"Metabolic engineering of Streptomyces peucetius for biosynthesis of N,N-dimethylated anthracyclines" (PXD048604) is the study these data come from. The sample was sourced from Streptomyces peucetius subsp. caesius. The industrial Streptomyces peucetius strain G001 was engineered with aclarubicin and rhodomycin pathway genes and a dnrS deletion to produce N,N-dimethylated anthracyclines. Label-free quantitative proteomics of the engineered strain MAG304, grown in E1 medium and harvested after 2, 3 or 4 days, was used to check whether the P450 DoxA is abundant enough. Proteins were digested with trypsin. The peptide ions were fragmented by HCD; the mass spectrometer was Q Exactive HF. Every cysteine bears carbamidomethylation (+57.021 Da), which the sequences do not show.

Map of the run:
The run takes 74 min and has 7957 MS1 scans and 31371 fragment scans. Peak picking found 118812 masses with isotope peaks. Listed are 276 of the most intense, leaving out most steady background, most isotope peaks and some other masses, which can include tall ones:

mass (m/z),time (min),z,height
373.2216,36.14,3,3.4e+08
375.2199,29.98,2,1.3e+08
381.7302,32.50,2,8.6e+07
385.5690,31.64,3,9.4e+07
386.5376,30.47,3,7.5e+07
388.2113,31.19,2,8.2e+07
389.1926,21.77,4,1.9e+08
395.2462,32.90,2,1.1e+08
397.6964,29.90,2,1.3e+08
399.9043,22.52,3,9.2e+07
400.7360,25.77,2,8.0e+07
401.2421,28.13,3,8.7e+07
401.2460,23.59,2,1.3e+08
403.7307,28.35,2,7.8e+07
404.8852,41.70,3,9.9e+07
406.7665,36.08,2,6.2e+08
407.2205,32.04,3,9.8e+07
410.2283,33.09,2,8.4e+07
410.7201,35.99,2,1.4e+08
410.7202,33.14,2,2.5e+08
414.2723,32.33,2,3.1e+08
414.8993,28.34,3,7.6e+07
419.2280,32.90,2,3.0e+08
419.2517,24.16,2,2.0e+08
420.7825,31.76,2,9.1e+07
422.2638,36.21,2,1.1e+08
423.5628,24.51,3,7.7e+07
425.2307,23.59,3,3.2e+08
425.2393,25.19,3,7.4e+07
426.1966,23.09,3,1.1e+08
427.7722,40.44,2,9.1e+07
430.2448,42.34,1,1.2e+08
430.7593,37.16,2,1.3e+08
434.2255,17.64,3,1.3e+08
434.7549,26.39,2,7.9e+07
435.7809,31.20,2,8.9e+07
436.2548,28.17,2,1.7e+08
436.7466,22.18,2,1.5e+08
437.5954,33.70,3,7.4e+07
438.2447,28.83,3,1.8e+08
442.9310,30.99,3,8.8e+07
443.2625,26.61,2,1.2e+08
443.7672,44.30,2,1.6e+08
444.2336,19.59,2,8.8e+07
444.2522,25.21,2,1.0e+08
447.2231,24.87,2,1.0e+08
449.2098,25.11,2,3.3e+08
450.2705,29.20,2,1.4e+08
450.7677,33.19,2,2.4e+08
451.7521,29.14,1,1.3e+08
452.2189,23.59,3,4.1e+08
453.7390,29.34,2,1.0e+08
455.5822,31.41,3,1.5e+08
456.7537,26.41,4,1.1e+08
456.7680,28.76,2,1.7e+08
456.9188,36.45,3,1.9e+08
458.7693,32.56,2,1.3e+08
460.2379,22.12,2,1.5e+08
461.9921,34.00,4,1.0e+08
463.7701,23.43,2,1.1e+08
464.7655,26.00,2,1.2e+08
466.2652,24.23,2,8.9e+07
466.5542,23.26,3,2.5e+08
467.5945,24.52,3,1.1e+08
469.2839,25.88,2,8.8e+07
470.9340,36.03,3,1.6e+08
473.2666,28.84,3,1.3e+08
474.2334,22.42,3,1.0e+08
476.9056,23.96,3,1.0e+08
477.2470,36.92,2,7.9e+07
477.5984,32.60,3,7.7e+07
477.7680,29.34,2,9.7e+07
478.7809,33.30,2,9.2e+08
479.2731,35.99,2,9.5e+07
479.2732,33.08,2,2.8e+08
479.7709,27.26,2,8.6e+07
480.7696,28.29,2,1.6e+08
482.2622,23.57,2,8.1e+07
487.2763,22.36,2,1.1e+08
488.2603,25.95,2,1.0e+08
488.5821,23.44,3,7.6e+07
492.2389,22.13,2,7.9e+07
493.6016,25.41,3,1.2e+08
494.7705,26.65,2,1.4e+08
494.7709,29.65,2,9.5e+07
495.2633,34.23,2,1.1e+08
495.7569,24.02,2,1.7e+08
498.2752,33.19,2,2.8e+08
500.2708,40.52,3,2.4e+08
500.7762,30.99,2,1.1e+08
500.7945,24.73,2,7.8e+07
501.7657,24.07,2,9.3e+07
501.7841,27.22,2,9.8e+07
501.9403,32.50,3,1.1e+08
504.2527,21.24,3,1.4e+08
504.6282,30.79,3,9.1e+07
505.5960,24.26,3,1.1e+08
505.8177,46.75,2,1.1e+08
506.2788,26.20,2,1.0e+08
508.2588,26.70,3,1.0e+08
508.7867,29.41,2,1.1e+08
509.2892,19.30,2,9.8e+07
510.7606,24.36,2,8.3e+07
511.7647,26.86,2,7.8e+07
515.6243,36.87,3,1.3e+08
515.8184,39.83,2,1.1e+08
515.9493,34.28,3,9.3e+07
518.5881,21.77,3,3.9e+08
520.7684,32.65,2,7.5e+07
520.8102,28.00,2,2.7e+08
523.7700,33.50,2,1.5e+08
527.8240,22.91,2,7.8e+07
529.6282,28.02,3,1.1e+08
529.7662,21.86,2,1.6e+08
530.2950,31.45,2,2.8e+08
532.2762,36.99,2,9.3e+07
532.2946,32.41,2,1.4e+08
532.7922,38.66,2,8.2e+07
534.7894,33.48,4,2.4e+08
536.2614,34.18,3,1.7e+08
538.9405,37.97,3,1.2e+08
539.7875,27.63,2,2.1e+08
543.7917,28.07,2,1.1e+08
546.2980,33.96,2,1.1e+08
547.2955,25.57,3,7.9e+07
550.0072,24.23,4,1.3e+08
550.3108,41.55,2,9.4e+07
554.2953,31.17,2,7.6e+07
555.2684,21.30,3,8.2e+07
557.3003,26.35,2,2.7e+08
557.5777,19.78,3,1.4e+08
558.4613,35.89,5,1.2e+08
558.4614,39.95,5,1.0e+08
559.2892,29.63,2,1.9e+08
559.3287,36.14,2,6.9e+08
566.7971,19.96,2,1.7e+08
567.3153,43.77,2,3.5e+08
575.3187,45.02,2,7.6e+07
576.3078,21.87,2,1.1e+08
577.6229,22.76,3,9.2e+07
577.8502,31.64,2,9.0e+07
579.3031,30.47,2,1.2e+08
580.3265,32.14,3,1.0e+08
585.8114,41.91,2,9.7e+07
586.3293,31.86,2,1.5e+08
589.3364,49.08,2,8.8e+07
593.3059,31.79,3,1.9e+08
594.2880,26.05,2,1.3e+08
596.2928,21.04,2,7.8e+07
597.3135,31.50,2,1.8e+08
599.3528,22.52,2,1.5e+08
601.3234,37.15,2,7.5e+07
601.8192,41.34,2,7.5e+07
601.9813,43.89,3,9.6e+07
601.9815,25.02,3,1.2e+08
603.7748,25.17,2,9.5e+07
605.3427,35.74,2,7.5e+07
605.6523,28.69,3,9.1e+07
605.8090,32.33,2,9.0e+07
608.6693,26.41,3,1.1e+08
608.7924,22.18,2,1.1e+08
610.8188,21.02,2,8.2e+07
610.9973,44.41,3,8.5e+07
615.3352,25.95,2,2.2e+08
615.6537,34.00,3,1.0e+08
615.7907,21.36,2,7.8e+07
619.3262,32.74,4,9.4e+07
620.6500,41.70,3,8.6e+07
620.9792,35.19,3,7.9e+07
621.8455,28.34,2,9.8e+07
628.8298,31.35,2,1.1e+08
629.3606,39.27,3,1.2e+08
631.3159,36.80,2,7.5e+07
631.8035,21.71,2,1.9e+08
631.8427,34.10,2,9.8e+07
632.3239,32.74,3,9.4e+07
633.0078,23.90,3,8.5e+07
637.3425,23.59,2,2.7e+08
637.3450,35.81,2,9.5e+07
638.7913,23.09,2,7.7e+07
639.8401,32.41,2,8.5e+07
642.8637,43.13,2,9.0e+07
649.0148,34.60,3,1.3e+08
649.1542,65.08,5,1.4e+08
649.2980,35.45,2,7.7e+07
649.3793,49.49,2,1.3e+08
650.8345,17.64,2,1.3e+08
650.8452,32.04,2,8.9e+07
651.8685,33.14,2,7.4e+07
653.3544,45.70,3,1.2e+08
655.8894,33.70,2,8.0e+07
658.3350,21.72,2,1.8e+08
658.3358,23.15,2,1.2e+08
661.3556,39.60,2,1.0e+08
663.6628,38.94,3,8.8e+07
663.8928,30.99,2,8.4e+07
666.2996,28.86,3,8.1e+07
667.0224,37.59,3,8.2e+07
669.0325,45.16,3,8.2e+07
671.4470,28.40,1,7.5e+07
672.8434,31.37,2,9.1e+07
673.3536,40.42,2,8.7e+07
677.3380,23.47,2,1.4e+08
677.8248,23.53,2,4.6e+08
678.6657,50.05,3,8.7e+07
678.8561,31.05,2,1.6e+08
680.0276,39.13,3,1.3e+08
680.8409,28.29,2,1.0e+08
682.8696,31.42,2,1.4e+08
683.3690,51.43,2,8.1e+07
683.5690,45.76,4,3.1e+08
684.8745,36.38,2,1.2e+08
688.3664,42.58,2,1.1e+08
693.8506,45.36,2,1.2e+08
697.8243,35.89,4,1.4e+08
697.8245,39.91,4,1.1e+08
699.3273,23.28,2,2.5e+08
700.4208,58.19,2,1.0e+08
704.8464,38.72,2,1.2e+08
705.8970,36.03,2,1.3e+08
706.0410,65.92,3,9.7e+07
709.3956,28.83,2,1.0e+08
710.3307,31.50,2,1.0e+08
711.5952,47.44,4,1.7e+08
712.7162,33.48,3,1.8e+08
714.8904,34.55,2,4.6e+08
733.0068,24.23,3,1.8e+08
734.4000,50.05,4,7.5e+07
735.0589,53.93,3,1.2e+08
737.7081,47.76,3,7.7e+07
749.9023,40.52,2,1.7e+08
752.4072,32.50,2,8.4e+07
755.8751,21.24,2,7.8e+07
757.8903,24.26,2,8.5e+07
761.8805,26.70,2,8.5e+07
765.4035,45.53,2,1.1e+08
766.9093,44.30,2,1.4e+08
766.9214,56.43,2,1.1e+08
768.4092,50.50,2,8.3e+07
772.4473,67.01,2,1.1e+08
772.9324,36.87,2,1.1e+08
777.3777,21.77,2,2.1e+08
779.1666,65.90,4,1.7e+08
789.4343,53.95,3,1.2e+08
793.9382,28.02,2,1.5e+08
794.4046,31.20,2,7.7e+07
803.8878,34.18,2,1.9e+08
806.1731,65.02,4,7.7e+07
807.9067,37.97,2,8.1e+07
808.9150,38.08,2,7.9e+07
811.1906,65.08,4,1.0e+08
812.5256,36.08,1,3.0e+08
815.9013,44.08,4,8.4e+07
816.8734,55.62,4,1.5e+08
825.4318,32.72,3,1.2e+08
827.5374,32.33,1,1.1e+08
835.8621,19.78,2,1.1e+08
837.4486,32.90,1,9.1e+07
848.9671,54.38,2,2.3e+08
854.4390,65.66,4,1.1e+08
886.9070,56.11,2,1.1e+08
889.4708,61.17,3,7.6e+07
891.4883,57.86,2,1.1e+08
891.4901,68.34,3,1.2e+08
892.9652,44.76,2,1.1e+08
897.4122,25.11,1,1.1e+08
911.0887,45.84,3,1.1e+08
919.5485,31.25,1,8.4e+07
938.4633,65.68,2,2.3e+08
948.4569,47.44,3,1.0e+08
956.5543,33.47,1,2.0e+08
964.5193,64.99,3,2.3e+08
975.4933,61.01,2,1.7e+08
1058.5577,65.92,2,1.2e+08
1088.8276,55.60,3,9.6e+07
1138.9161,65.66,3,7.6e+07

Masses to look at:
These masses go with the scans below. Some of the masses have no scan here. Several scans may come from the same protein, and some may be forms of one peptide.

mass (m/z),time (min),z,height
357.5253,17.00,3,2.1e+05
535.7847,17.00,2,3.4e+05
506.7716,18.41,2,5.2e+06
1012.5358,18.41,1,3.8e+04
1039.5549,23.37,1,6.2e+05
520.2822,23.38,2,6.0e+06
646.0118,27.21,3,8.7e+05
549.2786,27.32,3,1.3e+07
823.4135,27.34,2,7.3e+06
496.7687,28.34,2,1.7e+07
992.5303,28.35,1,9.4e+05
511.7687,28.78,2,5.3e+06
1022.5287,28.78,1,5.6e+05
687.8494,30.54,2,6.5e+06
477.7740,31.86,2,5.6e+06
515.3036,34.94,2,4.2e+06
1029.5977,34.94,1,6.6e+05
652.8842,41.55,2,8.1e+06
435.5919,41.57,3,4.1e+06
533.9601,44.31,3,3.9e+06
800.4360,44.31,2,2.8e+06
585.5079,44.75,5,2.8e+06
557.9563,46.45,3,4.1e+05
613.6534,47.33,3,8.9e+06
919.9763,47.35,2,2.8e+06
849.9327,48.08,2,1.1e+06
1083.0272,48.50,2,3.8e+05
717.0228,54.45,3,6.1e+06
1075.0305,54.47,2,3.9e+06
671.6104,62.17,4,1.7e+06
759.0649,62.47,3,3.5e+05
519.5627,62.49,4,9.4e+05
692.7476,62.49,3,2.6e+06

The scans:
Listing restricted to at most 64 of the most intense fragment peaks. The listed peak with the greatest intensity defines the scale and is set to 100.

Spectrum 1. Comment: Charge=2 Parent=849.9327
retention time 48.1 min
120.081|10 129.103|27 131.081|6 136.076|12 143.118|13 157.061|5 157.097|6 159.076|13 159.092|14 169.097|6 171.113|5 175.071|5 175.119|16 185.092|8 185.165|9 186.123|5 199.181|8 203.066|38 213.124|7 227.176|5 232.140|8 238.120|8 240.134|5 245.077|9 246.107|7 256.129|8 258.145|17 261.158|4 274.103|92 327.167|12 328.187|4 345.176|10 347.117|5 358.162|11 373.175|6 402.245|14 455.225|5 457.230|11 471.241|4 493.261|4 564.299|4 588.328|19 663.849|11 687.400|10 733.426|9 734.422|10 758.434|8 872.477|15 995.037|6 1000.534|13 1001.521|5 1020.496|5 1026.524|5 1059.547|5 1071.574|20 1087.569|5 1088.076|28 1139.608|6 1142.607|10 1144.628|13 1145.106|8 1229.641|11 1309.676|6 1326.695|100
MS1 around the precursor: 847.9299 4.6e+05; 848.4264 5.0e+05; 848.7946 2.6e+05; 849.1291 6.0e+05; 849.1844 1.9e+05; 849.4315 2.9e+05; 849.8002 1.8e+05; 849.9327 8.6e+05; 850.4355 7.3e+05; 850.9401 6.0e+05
Sequence: SDAVPSAAQNAVWGLGR
Probability correct: 99%
Annotated peaks: [(131.081, "internal SA-CO"), (143.118, "internal AV-CO"), (157.097, "internal PS-CO"), (159.076, "internal SA"), (159.092, "immonium W"), (171.113, "internal AV"), (175.071, "a2"), (175.119, "y1"), (185.092, "internal PS"), (203.066, "b2"), (232.140, "y2"), (238.120, "internal PSA-H2O"), (246.107, "a3"), (256.129, "internal PSA"), (274.103, "b3"), (327.167, "internal PSAA"), (345.176, "a4"), (373.175, "b4"), (402.245, "y4"), (455.225, "internal PSAAQ"), (588.328, "y5"), (663.849, "y13 2+"), (687.400, "y6"), (758.434, "y7"), (872.477, "y8"), (1000.534, "y9"), (1071.574, "y10"), (1142.607, "y11"), (1229.641, "y12"), (1309.676, "y13-NH3"), (1326.695, "y13")]

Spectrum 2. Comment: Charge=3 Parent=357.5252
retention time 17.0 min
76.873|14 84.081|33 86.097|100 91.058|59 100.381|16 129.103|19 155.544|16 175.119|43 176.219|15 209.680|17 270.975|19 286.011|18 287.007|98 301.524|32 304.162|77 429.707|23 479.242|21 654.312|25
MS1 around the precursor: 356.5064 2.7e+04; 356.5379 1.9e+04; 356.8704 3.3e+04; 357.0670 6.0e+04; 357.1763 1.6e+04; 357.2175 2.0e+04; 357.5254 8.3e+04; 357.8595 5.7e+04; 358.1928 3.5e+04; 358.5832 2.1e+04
Sequence: IVDRPADER
Probability correct: 99%
Source protein: Purine permease (OGH68_30130, A0ABY6IF09)
Annotated peaks: [(86.097, "immonium L/I"), (175.119, "y1"), (304.162, "y2"), (429.707, "y7 2+"), (479.242, "y8 2+")]

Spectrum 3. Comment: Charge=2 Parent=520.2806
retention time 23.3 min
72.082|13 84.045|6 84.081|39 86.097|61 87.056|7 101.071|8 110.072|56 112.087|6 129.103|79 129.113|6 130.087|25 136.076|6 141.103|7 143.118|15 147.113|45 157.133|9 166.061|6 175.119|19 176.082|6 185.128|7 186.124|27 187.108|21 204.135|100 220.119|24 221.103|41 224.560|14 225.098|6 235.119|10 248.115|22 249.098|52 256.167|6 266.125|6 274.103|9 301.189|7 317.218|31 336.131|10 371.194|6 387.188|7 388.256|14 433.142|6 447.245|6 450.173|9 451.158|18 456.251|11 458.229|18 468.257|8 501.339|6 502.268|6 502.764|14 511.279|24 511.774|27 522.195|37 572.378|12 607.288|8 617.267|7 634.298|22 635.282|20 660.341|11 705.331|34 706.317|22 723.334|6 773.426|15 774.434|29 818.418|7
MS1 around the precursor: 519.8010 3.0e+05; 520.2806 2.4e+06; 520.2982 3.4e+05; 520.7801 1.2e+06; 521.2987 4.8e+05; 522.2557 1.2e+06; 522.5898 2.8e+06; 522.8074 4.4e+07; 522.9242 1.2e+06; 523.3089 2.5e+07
Sequence: QHSDALAIGK
Probability correct: 99%
Source protein: 3-hydroxyacyl-CoA dehydrogenase NAD-binding domain-containing protein (OGH68_29135, A0ABY6IHF2)
Annotated peaks: [(84.045, "immonium Q-NH3"), (84.081, "immonium K-NH3"), (86.097, "immonium L/I"), (101.071, "a1"), (110.072, "immonium H"), (129.103, "y1-H2O"), (130.087, "y1-NH3"), (147.113, "y1"), (157.133, "internal AL-CO"), (185.128, "internal AL"), (186.124, "y2-H2O"), (187.108, "y2-NH3"), (204.135, "y2"), (225.098, "internal HS"), (248.115, "b2-H2O"), (249.098, "b2-NH3"), (256.167, "internal ALA"), (266.125, "b2"), (274.103, "internal SDA"), (317.218, "y3"), (336.131, "b3-NH3"), (371.194, "internal DALA"), (387.188, "internal SDAL"), (388.256, "y4"), (447.245, "y9-H2O 2+"), (450.173, "b4-H2O"), (451.158, "b4-NH3"), (456.251, "y9 2+"), (501.339, "y5"), (511.279, "p-H2O 2+"), (522.195, "b5-NH3"), (572.378, "y6"), (634.298, "b6-H2O"), (635.282, "b6-NH3"), (705.331, "b7-H2O"), (706.317, "b7-NH3"), (774.434, "y8"), (818.418, "b8-H2O")]

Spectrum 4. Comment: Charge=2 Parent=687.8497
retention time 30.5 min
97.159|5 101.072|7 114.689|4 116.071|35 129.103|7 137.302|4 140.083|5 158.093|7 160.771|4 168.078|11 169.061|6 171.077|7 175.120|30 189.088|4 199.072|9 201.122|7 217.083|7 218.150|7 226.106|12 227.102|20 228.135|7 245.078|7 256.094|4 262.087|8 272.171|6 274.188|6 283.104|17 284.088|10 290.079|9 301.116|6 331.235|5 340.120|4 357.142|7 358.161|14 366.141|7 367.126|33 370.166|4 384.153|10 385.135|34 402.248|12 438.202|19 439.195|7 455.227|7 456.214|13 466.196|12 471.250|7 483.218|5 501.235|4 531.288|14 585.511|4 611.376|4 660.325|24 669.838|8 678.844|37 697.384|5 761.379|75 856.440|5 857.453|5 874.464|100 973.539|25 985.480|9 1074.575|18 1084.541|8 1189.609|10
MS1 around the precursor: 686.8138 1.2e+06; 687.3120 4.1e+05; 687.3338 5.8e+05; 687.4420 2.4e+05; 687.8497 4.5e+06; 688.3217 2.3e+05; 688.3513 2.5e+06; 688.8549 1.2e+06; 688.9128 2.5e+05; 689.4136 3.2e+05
Sequence: QGDTVLTEEQVR
Probability correct: 99%
Source protein: 3-hydroxyacyl-CoA dehydrogenase NAD-binding domain-containing protein (OGH68_29135, A0ABY6IHF2)
Annotated peaks: [(101.072, "a1"), (158.093, "a2"), (168.078, "b2-H2O"), (169.061, "b2-NH3"), (175.120, "y1"), (189.088, "internal DT-CO"), (199.072, "internal DT-H2O"), (201.122, "internal TV"), (217.083, "internal DT"), (228.135, "internal QV"), (274.188, "y2"), (283.104, "b3-H2O"), (284.088, "b3-NH3"), (301.116, "b3"), (384.153, "b4-H2O"), (385.135, "b4-NH3"), (402.248, "y3"), (483.218, "b5-H2O"), (501.235, "b5"), (531.288, "y4"), (660.325, "y5"), (678.844, "p-H2O 2+"), (761.379, "y6"), (874.464, "y7"), (973.539, "y8"), (1074.575, "y9"), (1189.609, "y10")]

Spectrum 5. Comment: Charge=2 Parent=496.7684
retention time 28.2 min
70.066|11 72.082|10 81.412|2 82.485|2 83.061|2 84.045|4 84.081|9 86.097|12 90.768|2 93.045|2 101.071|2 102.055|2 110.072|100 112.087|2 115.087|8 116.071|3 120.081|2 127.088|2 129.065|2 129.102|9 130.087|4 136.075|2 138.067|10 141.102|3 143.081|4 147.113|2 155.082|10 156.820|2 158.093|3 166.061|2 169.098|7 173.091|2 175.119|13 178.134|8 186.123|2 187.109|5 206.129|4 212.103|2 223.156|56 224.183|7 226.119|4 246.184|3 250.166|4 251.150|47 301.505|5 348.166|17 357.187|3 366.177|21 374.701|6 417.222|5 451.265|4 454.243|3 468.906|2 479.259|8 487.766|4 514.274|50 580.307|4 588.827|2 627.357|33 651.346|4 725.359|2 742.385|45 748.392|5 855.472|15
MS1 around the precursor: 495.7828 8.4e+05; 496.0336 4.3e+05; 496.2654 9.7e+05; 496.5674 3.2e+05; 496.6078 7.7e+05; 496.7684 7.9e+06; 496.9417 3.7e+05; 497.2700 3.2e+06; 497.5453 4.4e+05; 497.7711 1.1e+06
Sequence: HLDLPGGAGR
Probability correct: 99%
Source protein: 3-hydroxyacyl-CoA dehydrogenase NAD-binding domain-containing protein (OGH68_29135, A0ABY6IHF2)
Annotated peaks: [(70.066, "immonium P"), (86.097, "immonium L/I"), (101.071, "internal GA-CO"), (110.072, "immonium H"), (112.087, "immonium R-NH3"), (127.088, "internal PG-CO"), (129.065, "internal GA"), (155.082, "internal PG"), (158.093, "y1-NH3"), (175.119, "y1"), (212.103, "internal PGG"), (223.156, "a2"), (251.150, "b2"), (348.166, "b3-H2O"), (366.177, "b3"), (417.222, "y5"), (451.265, "a4"), (479.259, "b4"), (487.766, "p-H2O 2+"), (514.274, "y6"), (627.357, "y7"), (725.359, "y8-NH3"), (742.385, "y8"), (855.472, "y9")]

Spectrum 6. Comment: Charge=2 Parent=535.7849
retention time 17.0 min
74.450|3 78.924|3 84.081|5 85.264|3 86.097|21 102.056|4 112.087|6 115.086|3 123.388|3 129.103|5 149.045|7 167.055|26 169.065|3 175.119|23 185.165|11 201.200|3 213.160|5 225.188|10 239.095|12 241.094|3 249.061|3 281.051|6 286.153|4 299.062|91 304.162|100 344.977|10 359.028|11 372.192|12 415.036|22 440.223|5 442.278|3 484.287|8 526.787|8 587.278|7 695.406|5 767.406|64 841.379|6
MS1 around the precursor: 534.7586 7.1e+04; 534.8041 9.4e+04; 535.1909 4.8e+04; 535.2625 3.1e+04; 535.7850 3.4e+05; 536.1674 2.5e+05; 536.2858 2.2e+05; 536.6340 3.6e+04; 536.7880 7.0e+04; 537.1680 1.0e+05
Sequence: IVDRPADER
Probability correct: 99%
Source protein: Purine permease (OGH68_30130, A0ABY6IF09)
Annotated peaks: [(86.097, "immonium L/I"), (102.056, "immonium E"), (112.087, "immonium R-NH3"), (175.119, "y1"), (185.165, "a2"), (213.160, "b2"), (286.153, "y2-H2O"), (304.162, "y2"), (372.192, "y6 2+"), (440.223, "internal DRPA"), (484.287, "b4"), (587.278, "y5"), (767.406, "b7"), (841.379, "y7-NH3")]

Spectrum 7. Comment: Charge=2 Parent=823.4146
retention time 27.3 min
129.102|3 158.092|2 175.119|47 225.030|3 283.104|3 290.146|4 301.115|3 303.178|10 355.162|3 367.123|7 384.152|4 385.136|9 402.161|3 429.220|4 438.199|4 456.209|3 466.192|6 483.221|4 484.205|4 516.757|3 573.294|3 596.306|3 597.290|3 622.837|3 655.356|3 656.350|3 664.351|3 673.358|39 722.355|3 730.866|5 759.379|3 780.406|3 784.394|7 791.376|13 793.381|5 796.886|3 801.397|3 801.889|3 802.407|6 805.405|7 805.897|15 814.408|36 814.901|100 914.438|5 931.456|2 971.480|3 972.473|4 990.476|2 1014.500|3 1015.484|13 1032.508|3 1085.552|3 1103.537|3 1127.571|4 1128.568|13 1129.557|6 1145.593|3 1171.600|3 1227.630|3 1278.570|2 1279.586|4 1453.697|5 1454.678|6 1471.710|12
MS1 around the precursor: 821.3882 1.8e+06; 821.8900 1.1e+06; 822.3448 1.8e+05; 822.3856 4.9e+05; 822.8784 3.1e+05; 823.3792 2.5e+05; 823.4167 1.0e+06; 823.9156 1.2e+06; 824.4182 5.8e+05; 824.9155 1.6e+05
Relative to scan 4, this peptide measures about 271.13 Da heavier. The peaks in common include scan 4's b3 and y1. Shifted by that mass: scan 4's y4 to 802.407 (y6 here), y5 to 931.456 (y7 here), y6 to 1032.508 (y8 here), y7 to 1145.593 (y9 here).
Sequence: QGDTVLTEEQVRDR
Probability correct: 99%
Source protein: 3-hydroxyacyl-CoA dehydrogenase NAD-binding domain-containing protein (OGH68_29135, A0ABY6IHF2)
Annotated peaks: [(158.092, "a2"), (175.119, "y1"), (283.104, "b3-H2O"), (290.146, "y2"), (301.115, "b3"), (384.152, "b4-H2O"), (385.136, "b4-NH3"), (402.161, "b4"), (429.220, "y3-NH3"), (483.221, "b5-H2O"), (484.205, "b5-NH3"), (516.757, "y8 2+"), (573.294, "y9 2+"), (596.306, "b6-H2O"), (597.290, "b6-NH3"), (622.837, "y10 2+"), (655.356, "y5-H2O"), (656.350, "y5-NH3"), (664.351, "y11-H2O 2+"), (673.358, "y11 2+"), (722.355, "y12-NH3 2+"), (730.866, "y12 2+"), (759.379, "y13 2+"), (784.394, "y6-H2O"), (802.407, "y6"), (814.408, "p-H2O 2+"), (814.901, "p-NH3 2+"), (914.438, "y7-NH3"), (931.456, "y7"), (1014.500, "y8-H2O"), (1015.484, "y8-NH3"), (1032.508, "y8"), (1127.571, "y9-H2O"), (1128.568, "y9-NH3"), (1145.593, "y9"), (1227.630, "y10-NH3"), (1453.697, "b13-H2O"), (1454.678, "b13-NH3"), (1471.710, "b13")]

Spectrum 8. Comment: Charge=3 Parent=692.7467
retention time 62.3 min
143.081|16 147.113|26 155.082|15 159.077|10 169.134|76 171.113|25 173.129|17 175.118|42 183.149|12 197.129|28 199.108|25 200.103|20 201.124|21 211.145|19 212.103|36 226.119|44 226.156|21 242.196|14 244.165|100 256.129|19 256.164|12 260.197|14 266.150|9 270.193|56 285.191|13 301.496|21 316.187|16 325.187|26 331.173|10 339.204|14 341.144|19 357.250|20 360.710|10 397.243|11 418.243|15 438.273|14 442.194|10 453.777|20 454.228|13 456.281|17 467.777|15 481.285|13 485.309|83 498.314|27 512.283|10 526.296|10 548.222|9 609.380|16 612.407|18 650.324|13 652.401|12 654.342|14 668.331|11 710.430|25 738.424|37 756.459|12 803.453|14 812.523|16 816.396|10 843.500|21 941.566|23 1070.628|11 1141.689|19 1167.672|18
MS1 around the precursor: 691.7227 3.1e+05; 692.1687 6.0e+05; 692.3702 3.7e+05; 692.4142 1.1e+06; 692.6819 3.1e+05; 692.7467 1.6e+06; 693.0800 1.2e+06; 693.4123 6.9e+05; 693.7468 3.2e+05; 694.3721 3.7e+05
Sequence: RIPGGKEPVSIESLAALLPK as its M+1 isotope
Probability correct: 99%
Annotated peaks: [(147.113, "y1"), (175.118, "b3-H2O 2+"), (212.103, "internal PGG"), (226.156, "y2-H2O"), (242.196, "a2"), (244.165, "y2"), (256.164, "internal LAA"), (270.193, "b2"), (325.187, "internal IPGG"), (357.250, "y3"), (360.710, "b7-H2O 2+"), (397.243, "internal PVSI"), (418.243, "b8 2+"), (467.777, "b9 2+"), (481.285, "b5"), (609.380, "b6"), (612.407, "y6"), (710.430, "a7"), (738.424, "b7"), (803.453, "b16 2+"), (812.523, "y8"), (941.566, "y9"), (1141.689, "y11")]

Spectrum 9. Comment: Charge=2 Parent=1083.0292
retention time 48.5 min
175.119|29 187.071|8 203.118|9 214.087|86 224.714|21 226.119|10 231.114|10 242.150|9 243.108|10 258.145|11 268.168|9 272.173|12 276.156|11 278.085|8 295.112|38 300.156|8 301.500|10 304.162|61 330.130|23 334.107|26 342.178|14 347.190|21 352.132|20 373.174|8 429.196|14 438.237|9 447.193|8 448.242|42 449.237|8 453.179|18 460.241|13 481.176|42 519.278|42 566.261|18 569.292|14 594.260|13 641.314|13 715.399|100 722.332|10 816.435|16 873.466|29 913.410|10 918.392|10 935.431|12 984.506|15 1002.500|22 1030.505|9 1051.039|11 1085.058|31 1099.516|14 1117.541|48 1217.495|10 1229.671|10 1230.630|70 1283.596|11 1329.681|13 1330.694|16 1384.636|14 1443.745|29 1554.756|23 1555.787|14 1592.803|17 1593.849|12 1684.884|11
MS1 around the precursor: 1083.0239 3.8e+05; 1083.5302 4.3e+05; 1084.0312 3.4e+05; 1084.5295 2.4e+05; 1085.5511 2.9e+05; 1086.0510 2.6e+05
Sequence: FM(ox)GEIQNVIDEGTPVATAEK
Probability correct: 99%
Source protein: 3-hydroxyacyl-CoA dehydrogenase NAD-binding domain-containing protein (OGH68_29135, A0ABY6IHF2)
Annotated peaks: [(187.071, "internal GE"), (231.114, "b2-CH4SO"), (242.150, "internal IQ"), (243.108, "internal QN"), (258.145, "y2-H2O"), (268.168, "internal PVA"), (276.156, "y2"), (295.112, "b2"), (300.156, "internal GEI"), (334.107, "internal M(ox)GE"), (342.178, "internal QNV"), (347.190, "y3"), (352.132, "b3"), (373.174, "internal ATAE"), (447.193, "internal M(ox)GEI"), (448.242, "y4"), (453.179, "a4"), (481.176, "b4"), (519.278, "y5"), (566.261, "a5"), (569.292, "internal PVATAE"), (594.260, "b5"), (715.399, "y7"), (722.332, "b6"), (816.435, "y8"), (873.466, "y9"), (918.392, "b8-NH3"), (935.431, "b8"), (984.506, "y10-H2O"), (1002.500, "y10"), (1030.505, "b9-H2O"), (1099.516, "y11-H2O"), (1117.541, "y11"), (1230.630, "y12"), (1329.681, "y13"), (1330.694, "y13 M+1"), (1443.745, "y14"), (1554.756, "y15-NH3"), (1684.884, "y16")]

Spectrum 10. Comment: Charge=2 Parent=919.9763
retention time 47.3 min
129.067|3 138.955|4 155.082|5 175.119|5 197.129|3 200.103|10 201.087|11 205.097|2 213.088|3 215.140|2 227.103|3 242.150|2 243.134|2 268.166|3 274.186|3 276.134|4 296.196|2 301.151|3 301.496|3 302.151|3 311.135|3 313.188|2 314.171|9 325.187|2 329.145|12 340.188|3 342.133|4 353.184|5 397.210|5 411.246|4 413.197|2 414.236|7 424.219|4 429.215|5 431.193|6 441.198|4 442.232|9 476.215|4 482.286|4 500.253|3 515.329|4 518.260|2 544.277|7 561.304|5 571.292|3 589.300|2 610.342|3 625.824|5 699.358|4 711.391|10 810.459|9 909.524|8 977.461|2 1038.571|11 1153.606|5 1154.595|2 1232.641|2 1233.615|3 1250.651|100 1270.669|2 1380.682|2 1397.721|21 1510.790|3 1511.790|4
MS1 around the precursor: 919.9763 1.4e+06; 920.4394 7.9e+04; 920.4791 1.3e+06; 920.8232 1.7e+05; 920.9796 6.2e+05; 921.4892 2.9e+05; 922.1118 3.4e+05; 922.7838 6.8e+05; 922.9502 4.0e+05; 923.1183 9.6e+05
Sequence: GAAELFPDEVVTQAHVR
Probability correct: 99%
Source protein: 3-hydroxyacyl-CoA dehydrogenase NAD-binding domain-containing protein (OGH68_29135, A0ABY6IHF2)
Annotated peaks: [(129.067, "b2"), (175.119, "y1"), (200.103, "b3"), (201.087, "internal AE"), (213.088, "internal PD"), (215.140, "internal EL-CO"), (243.134, "internal EL"), (274.186, "y2"), (301.151, "a4"), (311.135, "b4-H2O"), (314.171, "internal AEL"), (329.145, "b4"), (342.133, "internal PDE"), (411.246, "y3"), (414.236, "a5"), (424.219, "b5-H2O"), (441.198, "internal PDEV"), (442.232, "b5"), (482.286, "y4"), (561.304, "a6"), (571.292, "b6-H2O"), (589.300, "b6"), (610.342, "y5"), (625.824, "y11 2+"), (699.358, "y12 2+"), (711.391, "y6"), (810.459, "y7"), (909.524, "y8"), (1038.571, "y9"), (1153.606, "y10"), (1232.641, "y11-H2O"), (1233.615, "y11-NH3"), (1250.651, "y11"), (1380.682, "y12-NH3"), (1397.721, "y12"), (1510.790, "y13"), (1511.790, "y13 M+1")]

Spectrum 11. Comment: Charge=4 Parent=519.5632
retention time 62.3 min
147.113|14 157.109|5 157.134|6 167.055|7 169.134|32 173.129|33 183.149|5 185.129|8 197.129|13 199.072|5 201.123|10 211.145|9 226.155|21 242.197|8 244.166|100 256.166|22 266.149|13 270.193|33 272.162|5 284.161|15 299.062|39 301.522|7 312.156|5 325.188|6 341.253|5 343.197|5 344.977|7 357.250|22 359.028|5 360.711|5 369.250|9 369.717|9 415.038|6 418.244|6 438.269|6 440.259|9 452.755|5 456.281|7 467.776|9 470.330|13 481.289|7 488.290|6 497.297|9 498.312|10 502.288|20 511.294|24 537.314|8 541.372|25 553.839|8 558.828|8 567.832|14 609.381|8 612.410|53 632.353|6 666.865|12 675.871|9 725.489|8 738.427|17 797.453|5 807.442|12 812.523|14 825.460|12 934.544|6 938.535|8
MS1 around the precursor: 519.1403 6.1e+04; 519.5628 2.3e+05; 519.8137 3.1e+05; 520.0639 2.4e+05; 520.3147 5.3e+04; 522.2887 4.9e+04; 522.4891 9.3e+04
Sequence: RIPGGKEPVSIESLAALLPK
Probability correct: 99%
Annotated peaks: [(147.113, "y1"), (157.134, "internal LA-CO"), (169.134, "internal PV-CO"), (173.129, "internal SI-CO"), (183.149, "internal IP-CO"), (185.129, "internal LA"), (197.129, "internal PV"), (201.123, "internal SI"), (211.145, "internal IP"), (226.155, "y2-H2O"), (242.197, "a2"), (244.166, "y2"), (256.166, "internal LAA"), (266.149, "internal PVS-H2O"), (270.193, "b2"), (272.162, "internal SLA"), (284.161, "internal PVS"), (325.188, "internal IPGG"), (343.197, "internal SLAA"), (357.250, "y3"), (360.711, "b7-H2O 2+"), (369.250, "internal LAAL"), (369.717, "b7 2+"), (418.244, "b8 2+"), (467.776, "b9 2+"), (470.330, "y4"), (481.289, "b5"), (502.288, "b10-H2O 2+"), (511.294, "b10 2+"), (541.372, "y5"), (558.828, "b11-H2O 2+"), (567.832, "b11 2+"), (609.381, "b6"), (612.410, "y6"), (632.353, "b12 2+"), (666.865, "b13-H2O 2+"), (675.871, "b13 2+"), (725.489, "y7"), (738.427, "b7"), (812.523, "y8"), (934.544, "b9")]

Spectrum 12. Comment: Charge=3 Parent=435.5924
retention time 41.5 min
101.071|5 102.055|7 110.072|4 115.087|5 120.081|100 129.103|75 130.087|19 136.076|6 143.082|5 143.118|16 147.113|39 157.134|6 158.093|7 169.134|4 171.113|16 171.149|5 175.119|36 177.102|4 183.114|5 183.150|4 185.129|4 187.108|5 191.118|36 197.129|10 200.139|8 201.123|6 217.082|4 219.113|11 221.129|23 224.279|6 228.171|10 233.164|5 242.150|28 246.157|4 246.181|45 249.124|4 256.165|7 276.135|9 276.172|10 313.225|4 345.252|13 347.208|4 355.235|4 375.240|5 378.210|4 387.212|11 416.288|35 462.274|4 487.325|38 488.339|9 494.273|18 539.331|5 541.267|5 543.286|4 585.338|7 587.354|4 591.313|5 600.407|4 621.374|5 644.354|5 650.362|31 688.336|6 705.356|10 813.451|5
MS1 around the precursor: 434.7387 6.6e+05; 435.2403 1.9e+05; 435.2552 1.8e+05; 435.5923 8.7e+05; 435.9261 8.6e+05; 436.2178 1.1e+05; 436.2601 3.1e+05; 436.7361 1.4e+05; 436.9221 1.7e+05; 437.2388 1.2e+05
Sequence: FKVSENLAAVVK
Probability correct: 99%
Source protein: 3-hydroxyacyl-CoA dehydrogenase NAD-binding domain-containing protein (OGH68_29135, A0ABY6IHF2)
Annotated peaks: [(102.055, "immonium E"), (120.081, "immonium F"), (129.103, "y1-H2O"), (130.087, "y1-NH3"), (147.113, "y1"), (228.171, "y2-H2O"), (242.150, "internal AAV"), (246.181, "y2"), (256.165, "internal LAA"), (276.172, "b2"), (345.252, "y3"), (355.235, "internal LAAV"), (375.240, "b3"), (416.288, "y4"), (462.274, "b4"), (487.325, "y5"), (591.313, "b5"), (600.407, "y6"), (688.336, "b6-NH3"), (705.356, "b6")]

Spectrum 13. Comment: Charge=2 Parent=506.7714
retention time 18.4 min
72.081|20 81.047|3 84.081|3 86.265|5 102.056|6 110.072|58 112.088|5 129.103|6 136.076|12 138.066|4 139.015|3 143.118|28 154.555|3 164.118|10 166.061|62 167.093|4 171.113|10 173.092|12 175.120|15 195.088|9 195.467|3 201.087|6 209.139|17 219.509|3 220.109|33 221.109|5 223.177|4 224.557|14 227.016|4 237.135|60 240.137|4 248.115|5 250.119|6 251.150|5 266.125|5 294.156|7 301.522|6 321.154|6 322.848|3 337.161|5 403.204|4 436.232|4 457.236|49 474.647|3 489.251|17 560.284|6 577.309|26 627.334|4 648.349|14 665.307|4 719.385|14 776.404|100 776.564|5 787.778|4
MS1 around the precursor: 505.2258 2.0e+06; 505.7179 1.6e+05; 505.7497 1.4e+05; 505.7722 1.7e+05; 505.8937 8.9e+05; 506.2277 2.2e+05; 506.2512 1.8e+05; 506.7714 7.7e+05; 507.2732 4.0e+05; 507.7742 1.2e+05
Sequence: VHGAAPAAYR
Probability correct: 99%
Source protein: 3-hydroxyacyl-CoA dehydrogenase NAD-binding domain-containing protein (OGH68_29135, A0ABY6IHF2)
Annotated peaks: [(72.081, "immonium V"), (110.072, "immonium H"), (112.088, "immonium R-NH3"), (136.076, "immonium Y"), (167.093, "internal HG-CO"), (175.120, "y1"), (195.088, "internal HG"), (209.139, "a2"), (237.135, "b2"), (266.125, "internal HGA"), (294.156, "b3"), (321.154, "y2-NH3"), (337.161, "internal HGAA"), (436.232, "b5"), (457.236, "y9 2+"), (560.284, "y5-NH3"), (577.309, "y5"), (648.349, "y6"), (719.385, "y7"), (776.404, "y8")]

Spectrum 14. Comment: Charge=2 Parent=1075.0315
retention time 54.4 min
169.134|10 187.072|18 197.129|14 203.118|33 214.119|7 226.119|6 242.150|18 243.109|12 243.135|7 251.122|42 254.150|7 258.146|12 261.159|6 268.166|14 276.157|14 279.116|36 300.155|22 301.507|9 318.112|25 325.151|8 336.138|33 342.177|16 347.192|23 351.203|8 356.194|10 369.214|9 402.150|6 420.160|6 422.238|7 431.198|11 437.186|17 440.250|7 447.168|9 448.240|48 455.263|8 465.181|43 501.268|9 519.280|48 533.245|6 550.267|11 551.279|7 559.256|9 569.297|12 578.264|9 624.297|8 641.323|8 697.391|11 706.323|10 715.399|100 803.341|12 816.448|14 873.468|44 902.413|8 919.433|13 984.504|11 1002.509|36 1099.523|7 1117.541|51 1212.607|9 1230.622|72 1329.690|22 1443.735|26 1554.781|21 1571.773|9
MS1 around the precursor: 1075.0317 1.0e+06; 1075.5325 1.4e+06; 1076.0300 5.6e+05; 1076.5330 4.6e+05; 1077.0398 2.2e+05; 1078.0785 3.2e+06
Compared with scan 9, this peptide measures about 16.00 Da lighter. Recurring here: scan 9's y7, y8, y9, y10, y11, y12, y13 and y14. Shifted by that mass: scan 9's b2 to 279.116, b3 to 336.138, b4 to 465.181, b5 to 578.264, b6 to 706.323.
Sequence: FMGEIQNVIDEGTPVATAEK
Probability correct: 99%
Source protein: 3-hydroxyacyl-CoA dehydrogenase NAD-binding domain-containing protein (OGH68_29135, A0ABY6IHF2)
Annotated peaks: [(169.134, "internal PV-CO"), (187.072, "internal GE"), (197.129, "internal PV"), (214.119, "internal NV"), (242.150, "internal IQ"), (243.109, "internal QN"), (243.135, "internal EI"), (251.122, "a2"), (258.146, "y2-H2O"), (268.166, "internal PVA"), (276.157, "y2"), (279.116, "b2"), (300.155, "internal GEI"), (318.112, "internal MGE"), (336.138, "b3"), (342.177, "internal QNV"), (347.192, "y3"), (356.194, "internal IQN"), (369.214, "internal TPVA"), (431.198, "internal MGEI"), (437.186, "a4"), (440.250, "internal PVATA"), (447.168, "b4-H2O"), (448.240, "y4"), (455.263, "internal IQNV"), (465.181, "b4"), (501.268, "y5-H2O"), (519.280, "y5"), (550.267, "y11-H2O 2+"), (569.297, "internal PVATAE"), (578.264, "b5"), (697.391, "y7-H2O"), (706.323, "b6"), (715.399, "y7"), (803.341, "b7-NH3"), (816.448, "y8"), (873.468, "y9"), (902.413, "b8-NH3"), (919.433, "b8"), (984.504, "y10-H2O"), (1002.509, "y10"), (1099.523, "y11-H2O"), (1117.541, "y11"), (1212.607, "y12-H2O"), (1230.622, "y12"), (1329.690, "y13"), (1443.735, "y14")]

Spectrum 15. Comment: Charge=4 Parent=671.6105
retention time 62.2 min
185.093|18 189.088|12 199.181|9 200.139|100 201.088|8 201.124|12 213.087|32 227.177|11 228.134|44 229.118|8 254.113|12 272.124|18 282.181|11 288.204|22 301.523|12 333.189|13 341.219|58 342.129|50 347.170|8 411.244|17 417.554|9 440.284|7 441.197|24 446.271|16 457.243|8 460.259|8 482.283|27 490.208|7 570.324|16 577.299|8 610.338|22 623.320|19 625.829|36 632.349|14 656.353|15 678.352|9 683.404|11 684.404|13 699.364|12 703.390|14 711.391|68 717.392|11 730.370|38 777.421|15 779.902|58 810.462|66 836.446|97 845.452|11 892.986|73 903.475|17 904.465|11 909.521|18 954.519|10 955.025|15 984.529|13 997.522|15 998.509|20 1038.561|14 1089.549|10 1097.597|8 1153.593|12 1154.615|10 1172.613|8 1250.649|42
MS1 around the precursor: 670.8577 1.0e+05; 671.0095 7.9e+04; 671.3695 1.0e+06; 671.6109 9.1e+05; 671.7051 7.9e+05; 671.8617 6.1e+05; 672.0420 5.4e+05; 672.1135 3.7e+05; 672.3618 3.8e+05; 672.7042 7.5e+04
Sequence: STTAELLKGAAELFPDEVVTQAHVR as its M+1 isotope
Probability correct: 99%
Source protein: 3-hydroxyacyl-CoA dehydrogenase NAD-binding domain-containing protein (OGH68_29135, A0ABY6IHF2)
Annotated peaks: [(189.088, "b2"), (272.124, "b3-H2O"), (342.129, "internal PDE"), (411.244, "y3"), (417.554, "y11 3+"), (441.197, "internal PDEV"), (482.283, "y4"), (490.208, "b5"), (577.299, "y10 2+"), (610.338, "y5"), (625.829, "y11 2+"), (656.353, "y18 3+"), (699.364, "y12 2+"), (711.391, "y6"), (810.462, "y7"), (909.521, "y8"), (954.519, "b10-H2O"), (1038.561, "y9"), (1153.593, "y10"), (1154.615, "b12-H2O"), (1172.613, "b12"), (1250.649, "y11")]

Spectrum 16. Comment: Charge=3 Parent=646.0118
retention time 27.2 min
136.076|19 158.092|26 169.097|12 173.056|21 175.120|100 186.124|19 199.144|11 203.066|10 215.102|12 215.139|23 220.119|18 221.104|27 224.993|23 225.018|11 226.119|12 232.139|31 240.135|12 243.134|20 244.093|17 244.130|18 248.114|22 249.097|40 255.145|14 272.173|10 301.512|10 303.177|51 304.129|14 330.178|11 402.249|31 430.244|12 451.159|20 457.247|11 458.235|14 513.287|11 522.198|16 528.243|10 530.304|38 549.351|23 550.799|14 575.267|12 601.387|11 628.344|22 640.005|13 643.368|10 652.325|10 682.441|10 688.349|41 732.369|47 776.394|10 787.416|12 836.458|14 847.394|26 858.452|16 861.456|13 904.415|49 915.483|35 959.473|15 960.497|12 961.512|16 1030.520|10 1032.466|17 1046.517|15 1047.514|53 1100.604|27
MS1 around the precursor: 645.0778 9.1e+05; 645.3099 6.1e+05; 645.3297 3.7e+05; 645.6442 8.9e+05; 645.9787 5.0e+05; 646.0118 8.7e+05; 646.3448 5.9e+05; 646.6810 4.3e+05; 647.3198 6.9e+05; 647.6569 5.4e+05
Sequence: QHSDALAIGKGGHDVFKR
Probability correct: 90%
Source protein: 3-hydroxyacyl-CoA dehydrogenase NAD-binding domain-containing protein (OGH68_29135, A0ABY6IHF2)
Annotated peaks: [(158.092, "y1-NH3"), (175.120, "y1"), (248.114, "b2-H2O"), (249.097, "b2-NH3"), (451.159, "b4-NH3"), (458.235, "y8 2+"), (513.287, "y9-H2O 2+"), (522.198, "b5-NH3"), (549.351, "y4"), (550.799, "y10 2+"), (640.005, "p-H2O 3+"), (858.452, "y7"), (915.483, "y8"), (1100.604, "y10")]

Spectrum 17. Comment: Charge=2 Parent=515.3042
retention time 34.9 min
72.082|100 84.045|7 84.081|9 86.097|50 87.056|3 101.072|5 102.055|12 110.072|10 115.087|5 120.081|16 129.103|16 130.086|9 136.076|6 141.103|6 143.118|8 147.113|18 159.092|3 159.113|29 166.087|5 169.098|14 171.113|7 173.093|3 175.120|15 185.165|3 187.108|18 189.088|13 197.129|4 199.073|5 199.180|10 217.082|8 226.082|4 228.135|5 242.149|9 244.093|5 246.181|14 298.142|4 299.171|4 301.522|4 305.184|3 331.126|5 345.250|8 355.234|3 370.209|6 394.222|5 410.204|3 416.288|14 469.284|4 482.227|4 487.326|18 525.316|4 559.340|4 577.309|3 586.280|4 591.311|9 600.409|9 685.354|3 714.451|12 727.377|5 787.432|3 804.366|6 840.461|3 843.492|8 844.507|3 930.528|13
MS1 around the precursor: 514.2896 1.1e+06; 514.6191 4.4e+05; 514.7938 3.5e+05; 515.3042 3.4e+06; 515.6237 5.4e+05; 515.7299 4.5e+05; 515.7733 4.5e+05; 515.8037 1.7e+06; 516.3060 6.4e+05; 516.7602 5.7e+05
Against scan 12, the neutral mass is about 275.16 Da lighter. The peaks in common include scan 12's y1, y2, y3, y4, y5 and y6. Shifted by that mass: that scan's b4 to 187.108 (b2 here).
Sequence: VSENLAAVVK
Probability correct: 99%
Source protein: 3-hydroxyacyl-CoA dehydrogenase NAD-binding domain-containing protein (OGH68_29135, A0ABY6IHF2)
Annotated peaks: [(72.082, "immonium V"), (84.045, "immonium E-H2O"), (84.081, "immonium K-NH3"), (86.097, "immonium L/I"), (87.056, "immonium N"), (102.055, "immonium E"), (129.103, "y1-H2O"), (130.086, "y1-NH3"), (143.118, "internal AV-CO"), (147.113, "y1"), (159.113, "a2"), (169.098, "b2-H2O"), (171.113, "internal AV"), (187.108, "b2"), (189.088, "internal SE-CO"), (199.073, "internal SE-H2O"), (217.082, "internal SE"), (226.082, "internal EN-H2O"), (228.135, "internal NL"), (242.149, "internal AAV"), (244.093, "internal EN"), (246.181, "y2"), (298.142, "b3-H2O"), (299.171, "internal NLA"), (331.126, "internal SEN"), (345.250, "y3"), (355.234, "internal LAAV"), (370.209, "internal NLAA"), (416.288, "y4"), (487.326, "y5"), (600.409, "y6"), (685.354, "b7"), (714.451, "y7"), (843.492, "y8"), (930.528, "y9")]

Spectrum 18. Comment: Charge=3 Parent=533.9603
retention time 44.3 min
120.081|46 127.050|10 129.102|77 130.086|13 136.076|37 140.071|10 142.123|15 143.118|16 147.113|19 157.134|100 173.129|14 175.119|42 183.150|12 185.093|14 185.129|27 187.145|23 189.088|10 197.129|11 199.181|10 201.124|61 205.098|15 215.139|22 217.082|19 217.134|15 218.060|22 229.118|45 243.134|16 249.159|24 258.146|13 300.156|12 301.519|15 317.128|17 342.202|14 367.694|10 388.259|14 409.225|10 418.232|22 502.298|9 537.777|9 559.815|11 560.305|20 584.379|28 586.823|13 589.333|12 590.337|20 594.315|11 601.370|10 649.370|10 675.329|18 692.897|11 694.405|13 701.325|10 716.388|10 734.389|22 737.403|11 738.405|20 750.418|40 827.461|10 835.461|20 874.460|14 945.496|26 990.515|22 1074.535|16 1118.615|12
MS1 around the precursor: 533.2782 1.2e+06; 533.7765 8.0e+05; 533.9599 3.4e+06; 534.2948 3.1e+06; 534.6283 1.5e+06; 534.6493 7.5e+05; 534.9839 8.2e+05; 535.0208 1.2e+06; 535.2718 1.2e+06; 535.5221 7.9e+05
Sequence: ALDIIEAAKDGDLQK
Probability correct: 99%
Source protein: 3-hydroxyacyl-CoA dehydrogenase NAD-binding domain-containing protein (OGH68_29135, A0ABY6IHF2)
Annotated peaks: [(129.102, "y1-H2O"), (130.086, "y1-NH3"), (147.113, "y1"), (157.134, "a2"), (185.129, "b2"), (258.146, "y2-NH3"), (300.156, "b3"), (342.202, "internal LDI"), (388.259, "y3"), (537.777, "y10 2+"), (560.305, "y5"), (594.315, "y11 2+"), (675.329, "y6"), (874.460, "y8"), (945.496, "y9"), (1074.535, "y10")]

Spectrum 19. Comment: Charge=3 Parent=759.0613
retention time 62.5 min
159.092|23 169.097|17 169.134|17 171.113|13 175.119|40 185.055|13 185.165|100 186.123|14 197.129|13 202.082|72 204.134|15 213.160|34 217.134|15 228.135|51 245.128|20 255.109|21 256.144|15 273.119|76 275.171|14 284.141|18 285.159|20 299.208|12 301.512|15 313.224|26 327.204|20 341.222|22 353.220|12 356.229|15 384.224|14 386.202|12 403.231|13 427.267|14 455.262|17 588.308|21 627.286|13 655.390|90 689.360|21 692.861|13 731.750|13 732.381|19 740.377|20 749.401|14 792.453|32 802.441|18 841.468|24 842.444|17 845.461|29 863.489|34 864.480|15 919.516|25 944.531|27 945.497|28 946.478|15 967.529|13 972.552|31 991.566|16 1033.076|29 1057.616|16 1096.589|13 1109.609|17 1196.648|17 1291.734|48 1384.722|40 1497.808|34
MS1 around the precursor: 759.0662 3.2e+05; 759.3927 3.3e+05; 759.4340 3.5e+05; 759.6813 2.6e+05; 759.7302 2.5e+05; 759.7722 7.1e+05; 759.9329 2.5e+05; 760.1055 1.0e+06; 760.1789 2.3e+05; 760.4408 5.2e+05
Sequence: NSALPWADEPHLVLWQAATR
Probability correct: 99%
Annotated peaks: [(159.092, "immonium W"), (175.119, "y1"), (185.055, "b2-NH3"), (202.082, "b2"), (245.128, "a3"), (255.109, "b3-H2O"), (273.119, "b3"), (386.202, "b4"), (732.381, "y6"), (740.377, "b7"), (845.461, "y7"), (944.531, "y8"), (1057.616, "y9"), (1291.734, "y11")]

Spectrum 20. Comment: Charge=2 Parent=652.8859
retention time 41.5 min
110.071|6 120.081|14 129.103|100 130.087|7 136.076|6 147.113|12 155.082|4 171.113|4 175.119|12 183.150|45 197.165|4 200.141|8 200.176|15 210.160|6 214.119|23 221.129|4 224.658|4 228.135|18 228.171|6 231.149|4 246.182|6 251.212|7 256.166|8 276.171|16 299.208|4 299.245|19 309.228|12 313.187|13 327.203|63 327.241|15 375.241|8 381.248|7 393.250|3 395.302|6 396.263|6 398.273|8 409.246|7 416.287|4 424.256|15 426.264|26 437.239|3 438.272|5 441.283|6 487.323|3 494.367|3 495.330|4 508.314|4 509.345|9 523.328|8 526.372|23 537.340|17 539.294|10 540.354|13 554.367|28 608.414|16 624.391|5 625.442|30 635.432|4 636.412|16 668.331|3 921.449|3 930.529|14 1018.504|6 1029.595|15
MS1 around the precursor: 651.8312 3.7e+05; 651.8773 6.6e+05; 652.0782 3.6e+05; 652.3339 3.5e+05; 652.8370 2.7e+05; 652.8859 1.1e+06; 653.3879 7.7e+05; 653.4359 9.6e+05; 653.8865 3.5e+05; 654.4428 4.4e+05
The same neutral mass as scan 12, in a different charge state and at about the same time. Recurring here: that scan's b2, b3, y1, y2, y4 and y5.
Sequence: FKVSENLAAVVK
Probability correct: 90%
Source protein: 3-hydroxyacyl-CoA dehydrogenase NAD-binding domain-containing protein (OGH68_29135, A0ABY6IHF2)
Annotated peaks: [(120.081, "immonium F"), (129.103, "y1-H2O"), (130.087, "y1-NH3"), (147.113, "y1"), (228.171, "y2-H2O"), (246.182, "y2"), (276.171, "b2"), (327.241, "y3-H2O"), (375.241, "b3"), (398.273, "y4-H2O"), (416.287, "y4"), (487.323, "y5"), (930.529, "y9"), (1029.595, "y10")]

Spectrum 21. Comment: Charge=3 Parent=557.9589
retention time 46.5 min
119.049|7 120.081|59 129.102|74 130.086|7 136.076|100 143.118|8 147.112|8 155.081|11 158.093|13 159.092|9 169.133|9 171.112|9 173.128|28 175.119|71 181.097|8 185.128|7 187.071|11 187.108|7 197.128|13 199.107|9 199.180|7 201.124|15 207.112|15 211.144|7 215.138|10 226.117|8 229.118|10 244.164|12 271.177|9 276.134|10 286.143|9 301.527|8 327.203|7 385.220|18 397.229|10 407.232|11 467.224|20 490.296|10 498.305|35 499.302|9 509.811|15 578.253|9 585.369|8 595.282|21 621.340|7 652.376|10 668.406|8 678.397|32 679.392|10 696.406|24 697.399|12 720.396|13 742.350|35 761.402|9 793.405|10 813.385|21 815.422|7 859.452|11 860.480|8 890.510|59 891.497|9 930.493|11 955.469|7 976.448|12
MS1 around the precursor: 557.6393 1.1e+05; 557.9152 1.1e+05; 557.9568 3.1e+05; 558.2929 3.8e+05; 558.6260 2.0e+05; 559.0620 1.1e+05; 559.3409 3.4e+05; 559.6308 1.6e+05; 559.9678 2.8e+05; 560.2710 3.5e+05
Sequence: no confident match

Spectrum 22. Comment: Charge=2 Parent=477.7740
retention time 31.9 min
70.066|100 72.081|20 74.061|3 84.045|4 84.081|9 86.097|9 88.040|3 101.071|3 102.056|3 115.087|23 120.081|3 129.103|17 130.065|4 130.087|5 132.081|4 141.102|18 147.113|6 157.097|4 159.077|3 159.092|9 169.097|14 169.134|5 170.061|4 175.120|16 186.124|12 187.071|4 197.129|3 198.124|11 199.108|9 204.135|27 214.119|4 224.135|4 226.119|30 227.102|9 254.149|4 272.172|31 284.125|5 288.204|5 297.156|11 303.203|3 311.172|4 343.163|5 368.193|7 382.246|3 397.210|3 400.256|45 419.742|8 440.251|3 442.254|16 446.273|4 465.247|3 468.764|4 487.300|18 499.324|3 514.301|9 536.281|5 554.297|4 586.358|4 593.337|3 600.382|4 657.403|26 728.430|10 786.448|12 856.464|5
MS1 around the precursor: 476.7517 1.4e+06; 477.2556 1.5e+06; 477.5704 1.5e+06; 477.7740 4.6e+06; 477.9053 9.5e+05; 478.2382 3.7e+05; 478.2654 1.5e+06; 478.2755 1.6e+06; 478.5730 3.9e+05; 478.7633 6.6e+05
Sequence: APEGLGGVVR
Probability correct: 99%
Annotated peaks: [(70.066, "immonium P"), (72.081, "immonium V"), (84.045, "immonium E-H2O"), (86.097, "immonium L/I"), (102.056, "immonium E"), (141.102, "a2"), (169.097, "b2"), (175.120, "y1"), (214.119, "internal GGV"), (284.125, "internal PEG"), (397.210, "internal PEGL"), (442.254, "y9 2+"), (468.764, "p-H2O 2+"), (487.300, "y5"), (600.382, "y6"), (657.403, "y7"), (786.448, "y8")]

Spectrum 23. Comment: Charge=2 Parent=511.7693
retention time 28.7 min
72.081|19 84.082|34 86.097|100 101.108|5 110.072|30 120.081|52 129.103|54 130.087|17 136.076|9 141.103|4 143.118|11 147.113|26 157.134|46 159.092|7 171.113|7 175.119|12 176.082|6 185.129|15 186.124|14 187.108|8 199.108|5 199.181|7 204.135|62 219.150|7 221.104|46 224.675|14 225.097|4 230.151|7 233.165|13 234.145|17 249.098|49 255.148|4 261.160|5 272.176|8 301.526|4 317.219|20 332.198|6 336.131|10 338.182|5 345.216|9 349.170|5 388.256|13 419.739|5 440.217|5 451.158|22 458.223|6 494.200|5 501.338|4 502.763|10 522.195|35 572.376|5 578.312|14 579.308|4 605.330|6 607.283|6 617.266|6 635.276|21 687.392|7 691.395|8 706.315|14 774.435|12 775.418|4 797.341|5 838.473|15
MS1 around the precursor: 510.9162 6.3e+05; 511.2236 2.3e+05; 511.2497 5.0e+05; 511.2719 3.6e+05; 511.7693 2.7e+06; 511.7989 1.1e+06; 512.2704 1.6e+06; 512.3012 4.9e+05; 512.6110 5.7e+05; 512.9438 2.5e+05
Against scan 3, this peptide measures about 17.02 Da lighter. Recurring here: that scan's y1, y2, y3, y4, y5, y6 and y8. Shifted by that mass: that scan's b2 to 249.098.
Sequence: (pyro)-QHSDALAIGK
Probability correct: 99%
Source protein: 3-hydroxyacyl-CoA dehydrogenase NAD-binding domain-containing protein (OGH68_29135, A0ABY6IHF2)
Annotated peaks: [(84.082, "immonium K-NH3"), (86.097, "immonium L/I"), (101.108, "immonium K"), (110.072, "immonium H"), (129.103, "y1-H2O"), (130.087, "y1-NH3"), (143.118, "internal IG-CO"), (147.113, "y1"), (157.134, "internal AL-CO"), (171.113, "internal IG"), (185.129, "internal AL"), (186.124, "y2-H2O"), (187.108, "y2-NH3"), (204.135, "y2"), (221.104, "a2"), (225.097, "internal HS"), (249.098, "b2"), (317.219, "y3"), (336.131, "b3"), (388.256, "y4"), (451.158, "b4"), (494.200, "a5"), (501.338, "y5"), (502.763, "p-H2O 2+"), (522.195, "b5"), (572.376, "y6"), (607.283, "a6"), (617.266, "b6-H2O"), (635.276, "b6"), (706.315, "b7"), (774.435, "y8")]

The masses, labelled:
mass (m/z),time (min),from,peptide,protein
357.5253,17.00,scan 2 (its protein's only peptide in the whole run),IVDRPADER,Purine permease (A0ABY6IF09) (rests on one peptide)
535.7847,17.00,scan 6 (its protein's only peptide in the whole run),IVDRPADER,Purine permease (A0ABY6IF09) (rests on one peptide)
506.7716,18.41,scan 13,VHGAAPAAYR,3-hydroxyacyl-CoA dehydrogenase NAD-binding domain-containing protein (A0ABY6IHF2)
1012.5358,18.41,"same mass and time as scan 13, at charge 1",VHGAAPAAYR,3-hydroxyacyl-CoA dehydrogenase NAD-binding domain-containing protein (A0ABY6IHF2)
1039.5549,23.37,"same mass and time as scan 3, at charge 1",QHSDALAIGK,3-hydroxyacyl-CoA dehydrogenase NAD-binding domain-containing protein (A0ABY6IHF2)
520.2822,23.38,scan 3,QHSDALAIGK,3-hydroxyacyl-CoA dehydrogenase NAD-binding domain-containing protein (A0ABY6IHF2)
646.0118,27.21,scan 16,QHSDALAIGKGGHDVFKR,3-hydroxyacyl-CoA dehydrogenase NAD-binding domain-containing protein (A0ABY6IHF2)
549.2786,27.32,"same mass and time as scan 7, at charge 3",QGDTVLTEEQVRDR,3-hydroxyacyl-CoA dehydrogenase NAD-binding domain-containing protein (A0ABY6IHF2)
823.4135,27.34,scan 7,QGDTVLTEEQVRDR,3-hydroxyacyl-CoA dehydrogenase NAD-binding domain-containing protein (A0ABY6IHF2)
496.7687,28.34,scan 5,HLDLPGGAGR,3-hydroxyacyl-CoA dehydrogenase NAD-binding domain-containing protein (A0ABY6IHF2)
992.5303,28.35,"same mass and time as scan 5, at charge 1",HLDLPGGAGR,3-hydroxyacyl-CoA dehydrogenase NAD-binding domain-containing protein (A0ABY6IHF2)
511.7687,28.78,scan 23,(pyro)-QHSDALAIGK,3-hydroxyacyl-CoA dehydrogenase NAD-binding domain-containing protein (A0ABY6IHF2)
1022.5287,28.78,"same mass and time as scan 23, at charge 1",(pyro)-QHSDALAIGK,3-hydroxyacyl-CoA dehydrogenase NAD-binding domain-containing protein (A0ABY6IHF2)
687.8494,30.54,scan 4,QGDTVLTEEQVR,3-hydroxyacyl-CoA dehydrogenase NAD-binding domain-containing protein (A0ABY6IHF2)
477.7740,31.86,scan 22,APEGLGGVVR,-
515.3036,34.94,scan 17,VSENLAAVVK,3-hydroxyacyl-CoA dehydrogenase NAD-binding domain-containing protein (A0ABY6IHF2)
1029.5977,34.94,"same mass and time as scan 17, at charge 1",VSENLAAVVK,3-hydroxyacyl-CoA dehydrogenase NAD-binding domain-containing protein (A0ABY6IHF2)
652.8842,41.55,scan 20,FKVSENLAAVVK,3-hydroxyacyl-CoA dehydrogenase NAD-binding domain-containing protein (A0ABY6IHF2)
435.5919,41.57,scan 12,FKVSENLAAVVK,3-hydroxyacyl-CoA dehydrogenase NAD-binding domain-containing protein (A0ABY6IHF2)
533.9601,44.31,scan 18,ALDIIEAAKDGDLQK,3-hydroxyacyl-CoA dehydrogenase NAD-binding domain-containing protein (A0ABY6IHF2)
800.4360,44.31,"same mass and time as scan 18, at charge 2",ALDIIEAAKDGDLQK,3-hydroxyacyl-CoA dehydrogenase NAD-binding domain-containing protein (A0ABY6IHF2)
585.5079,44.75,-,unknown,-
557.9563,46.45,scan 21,unknown,-
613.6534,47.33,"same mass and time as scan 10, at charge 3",GAAELFPDEVVTQAHVR,3-hydroxyacyl-CoA dehydrogenase NAD-binding domain-containing protein (A0ABY6IHF2)
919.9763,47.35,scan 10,GAAELFPDEVVTQAHVR,3-hydroxyacyl-CoA dehydrogenase NAD-binding domain-containing protein (A0ABY6IHF2)
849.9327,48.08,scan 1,SDAVPSAAQNAVWGLGR,-
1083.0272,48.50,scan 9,FM(ox)GEIQNVIDEGTPVATAEK,3-hydroxyacyl-CoA dehydrogenase NAD-binding domain-containing protein (A0ABY6IHF2)
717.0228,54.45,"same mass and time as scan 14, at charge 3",FMGEIQNVIDEGTPVATAEK,3-hydroxyacyl-CoA dehydrogenase NAD-binding domain-containing protein (A0ABY6IHF2)
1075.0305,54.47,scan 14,FMGEIQNVIDEGTPVATAEK,3-hydroxyacyl-CoA dehydrogenase NAD-binding domain-containing protein (A0ABY6IHF2)
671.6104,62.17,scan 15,STTAELLKGAAELFPDEVVTQAHVR as its M+1 isotope,3-hydroxyacyl-CoA dehydrogenase NAD-binding domain-containing protein (A0ABY6IHF2)
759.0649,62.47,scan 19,NSALPWADEPHLVLWQAATR,-
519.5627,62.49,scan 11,RIPGGKEPVSIESLAALLPK,-
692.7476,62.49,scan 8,RIPGGKEPVSIESLAALLPK as its M+1 isotope,-

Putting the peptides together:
- Scans 3, 4, 5, 7, 9, 10, 12, 13, 14, 15, 16, 17, 18, 20 and 23: 12 peptides of 3-hydroxyacyl-CoA dehydrogenase NAD-binding domain-containing protein (OGH68_29135, A0ABY6IHF2). These scans cover residues 2-36, 104-121, 267-291, 533-552, 590-601 and 627-640 of its 709 residues.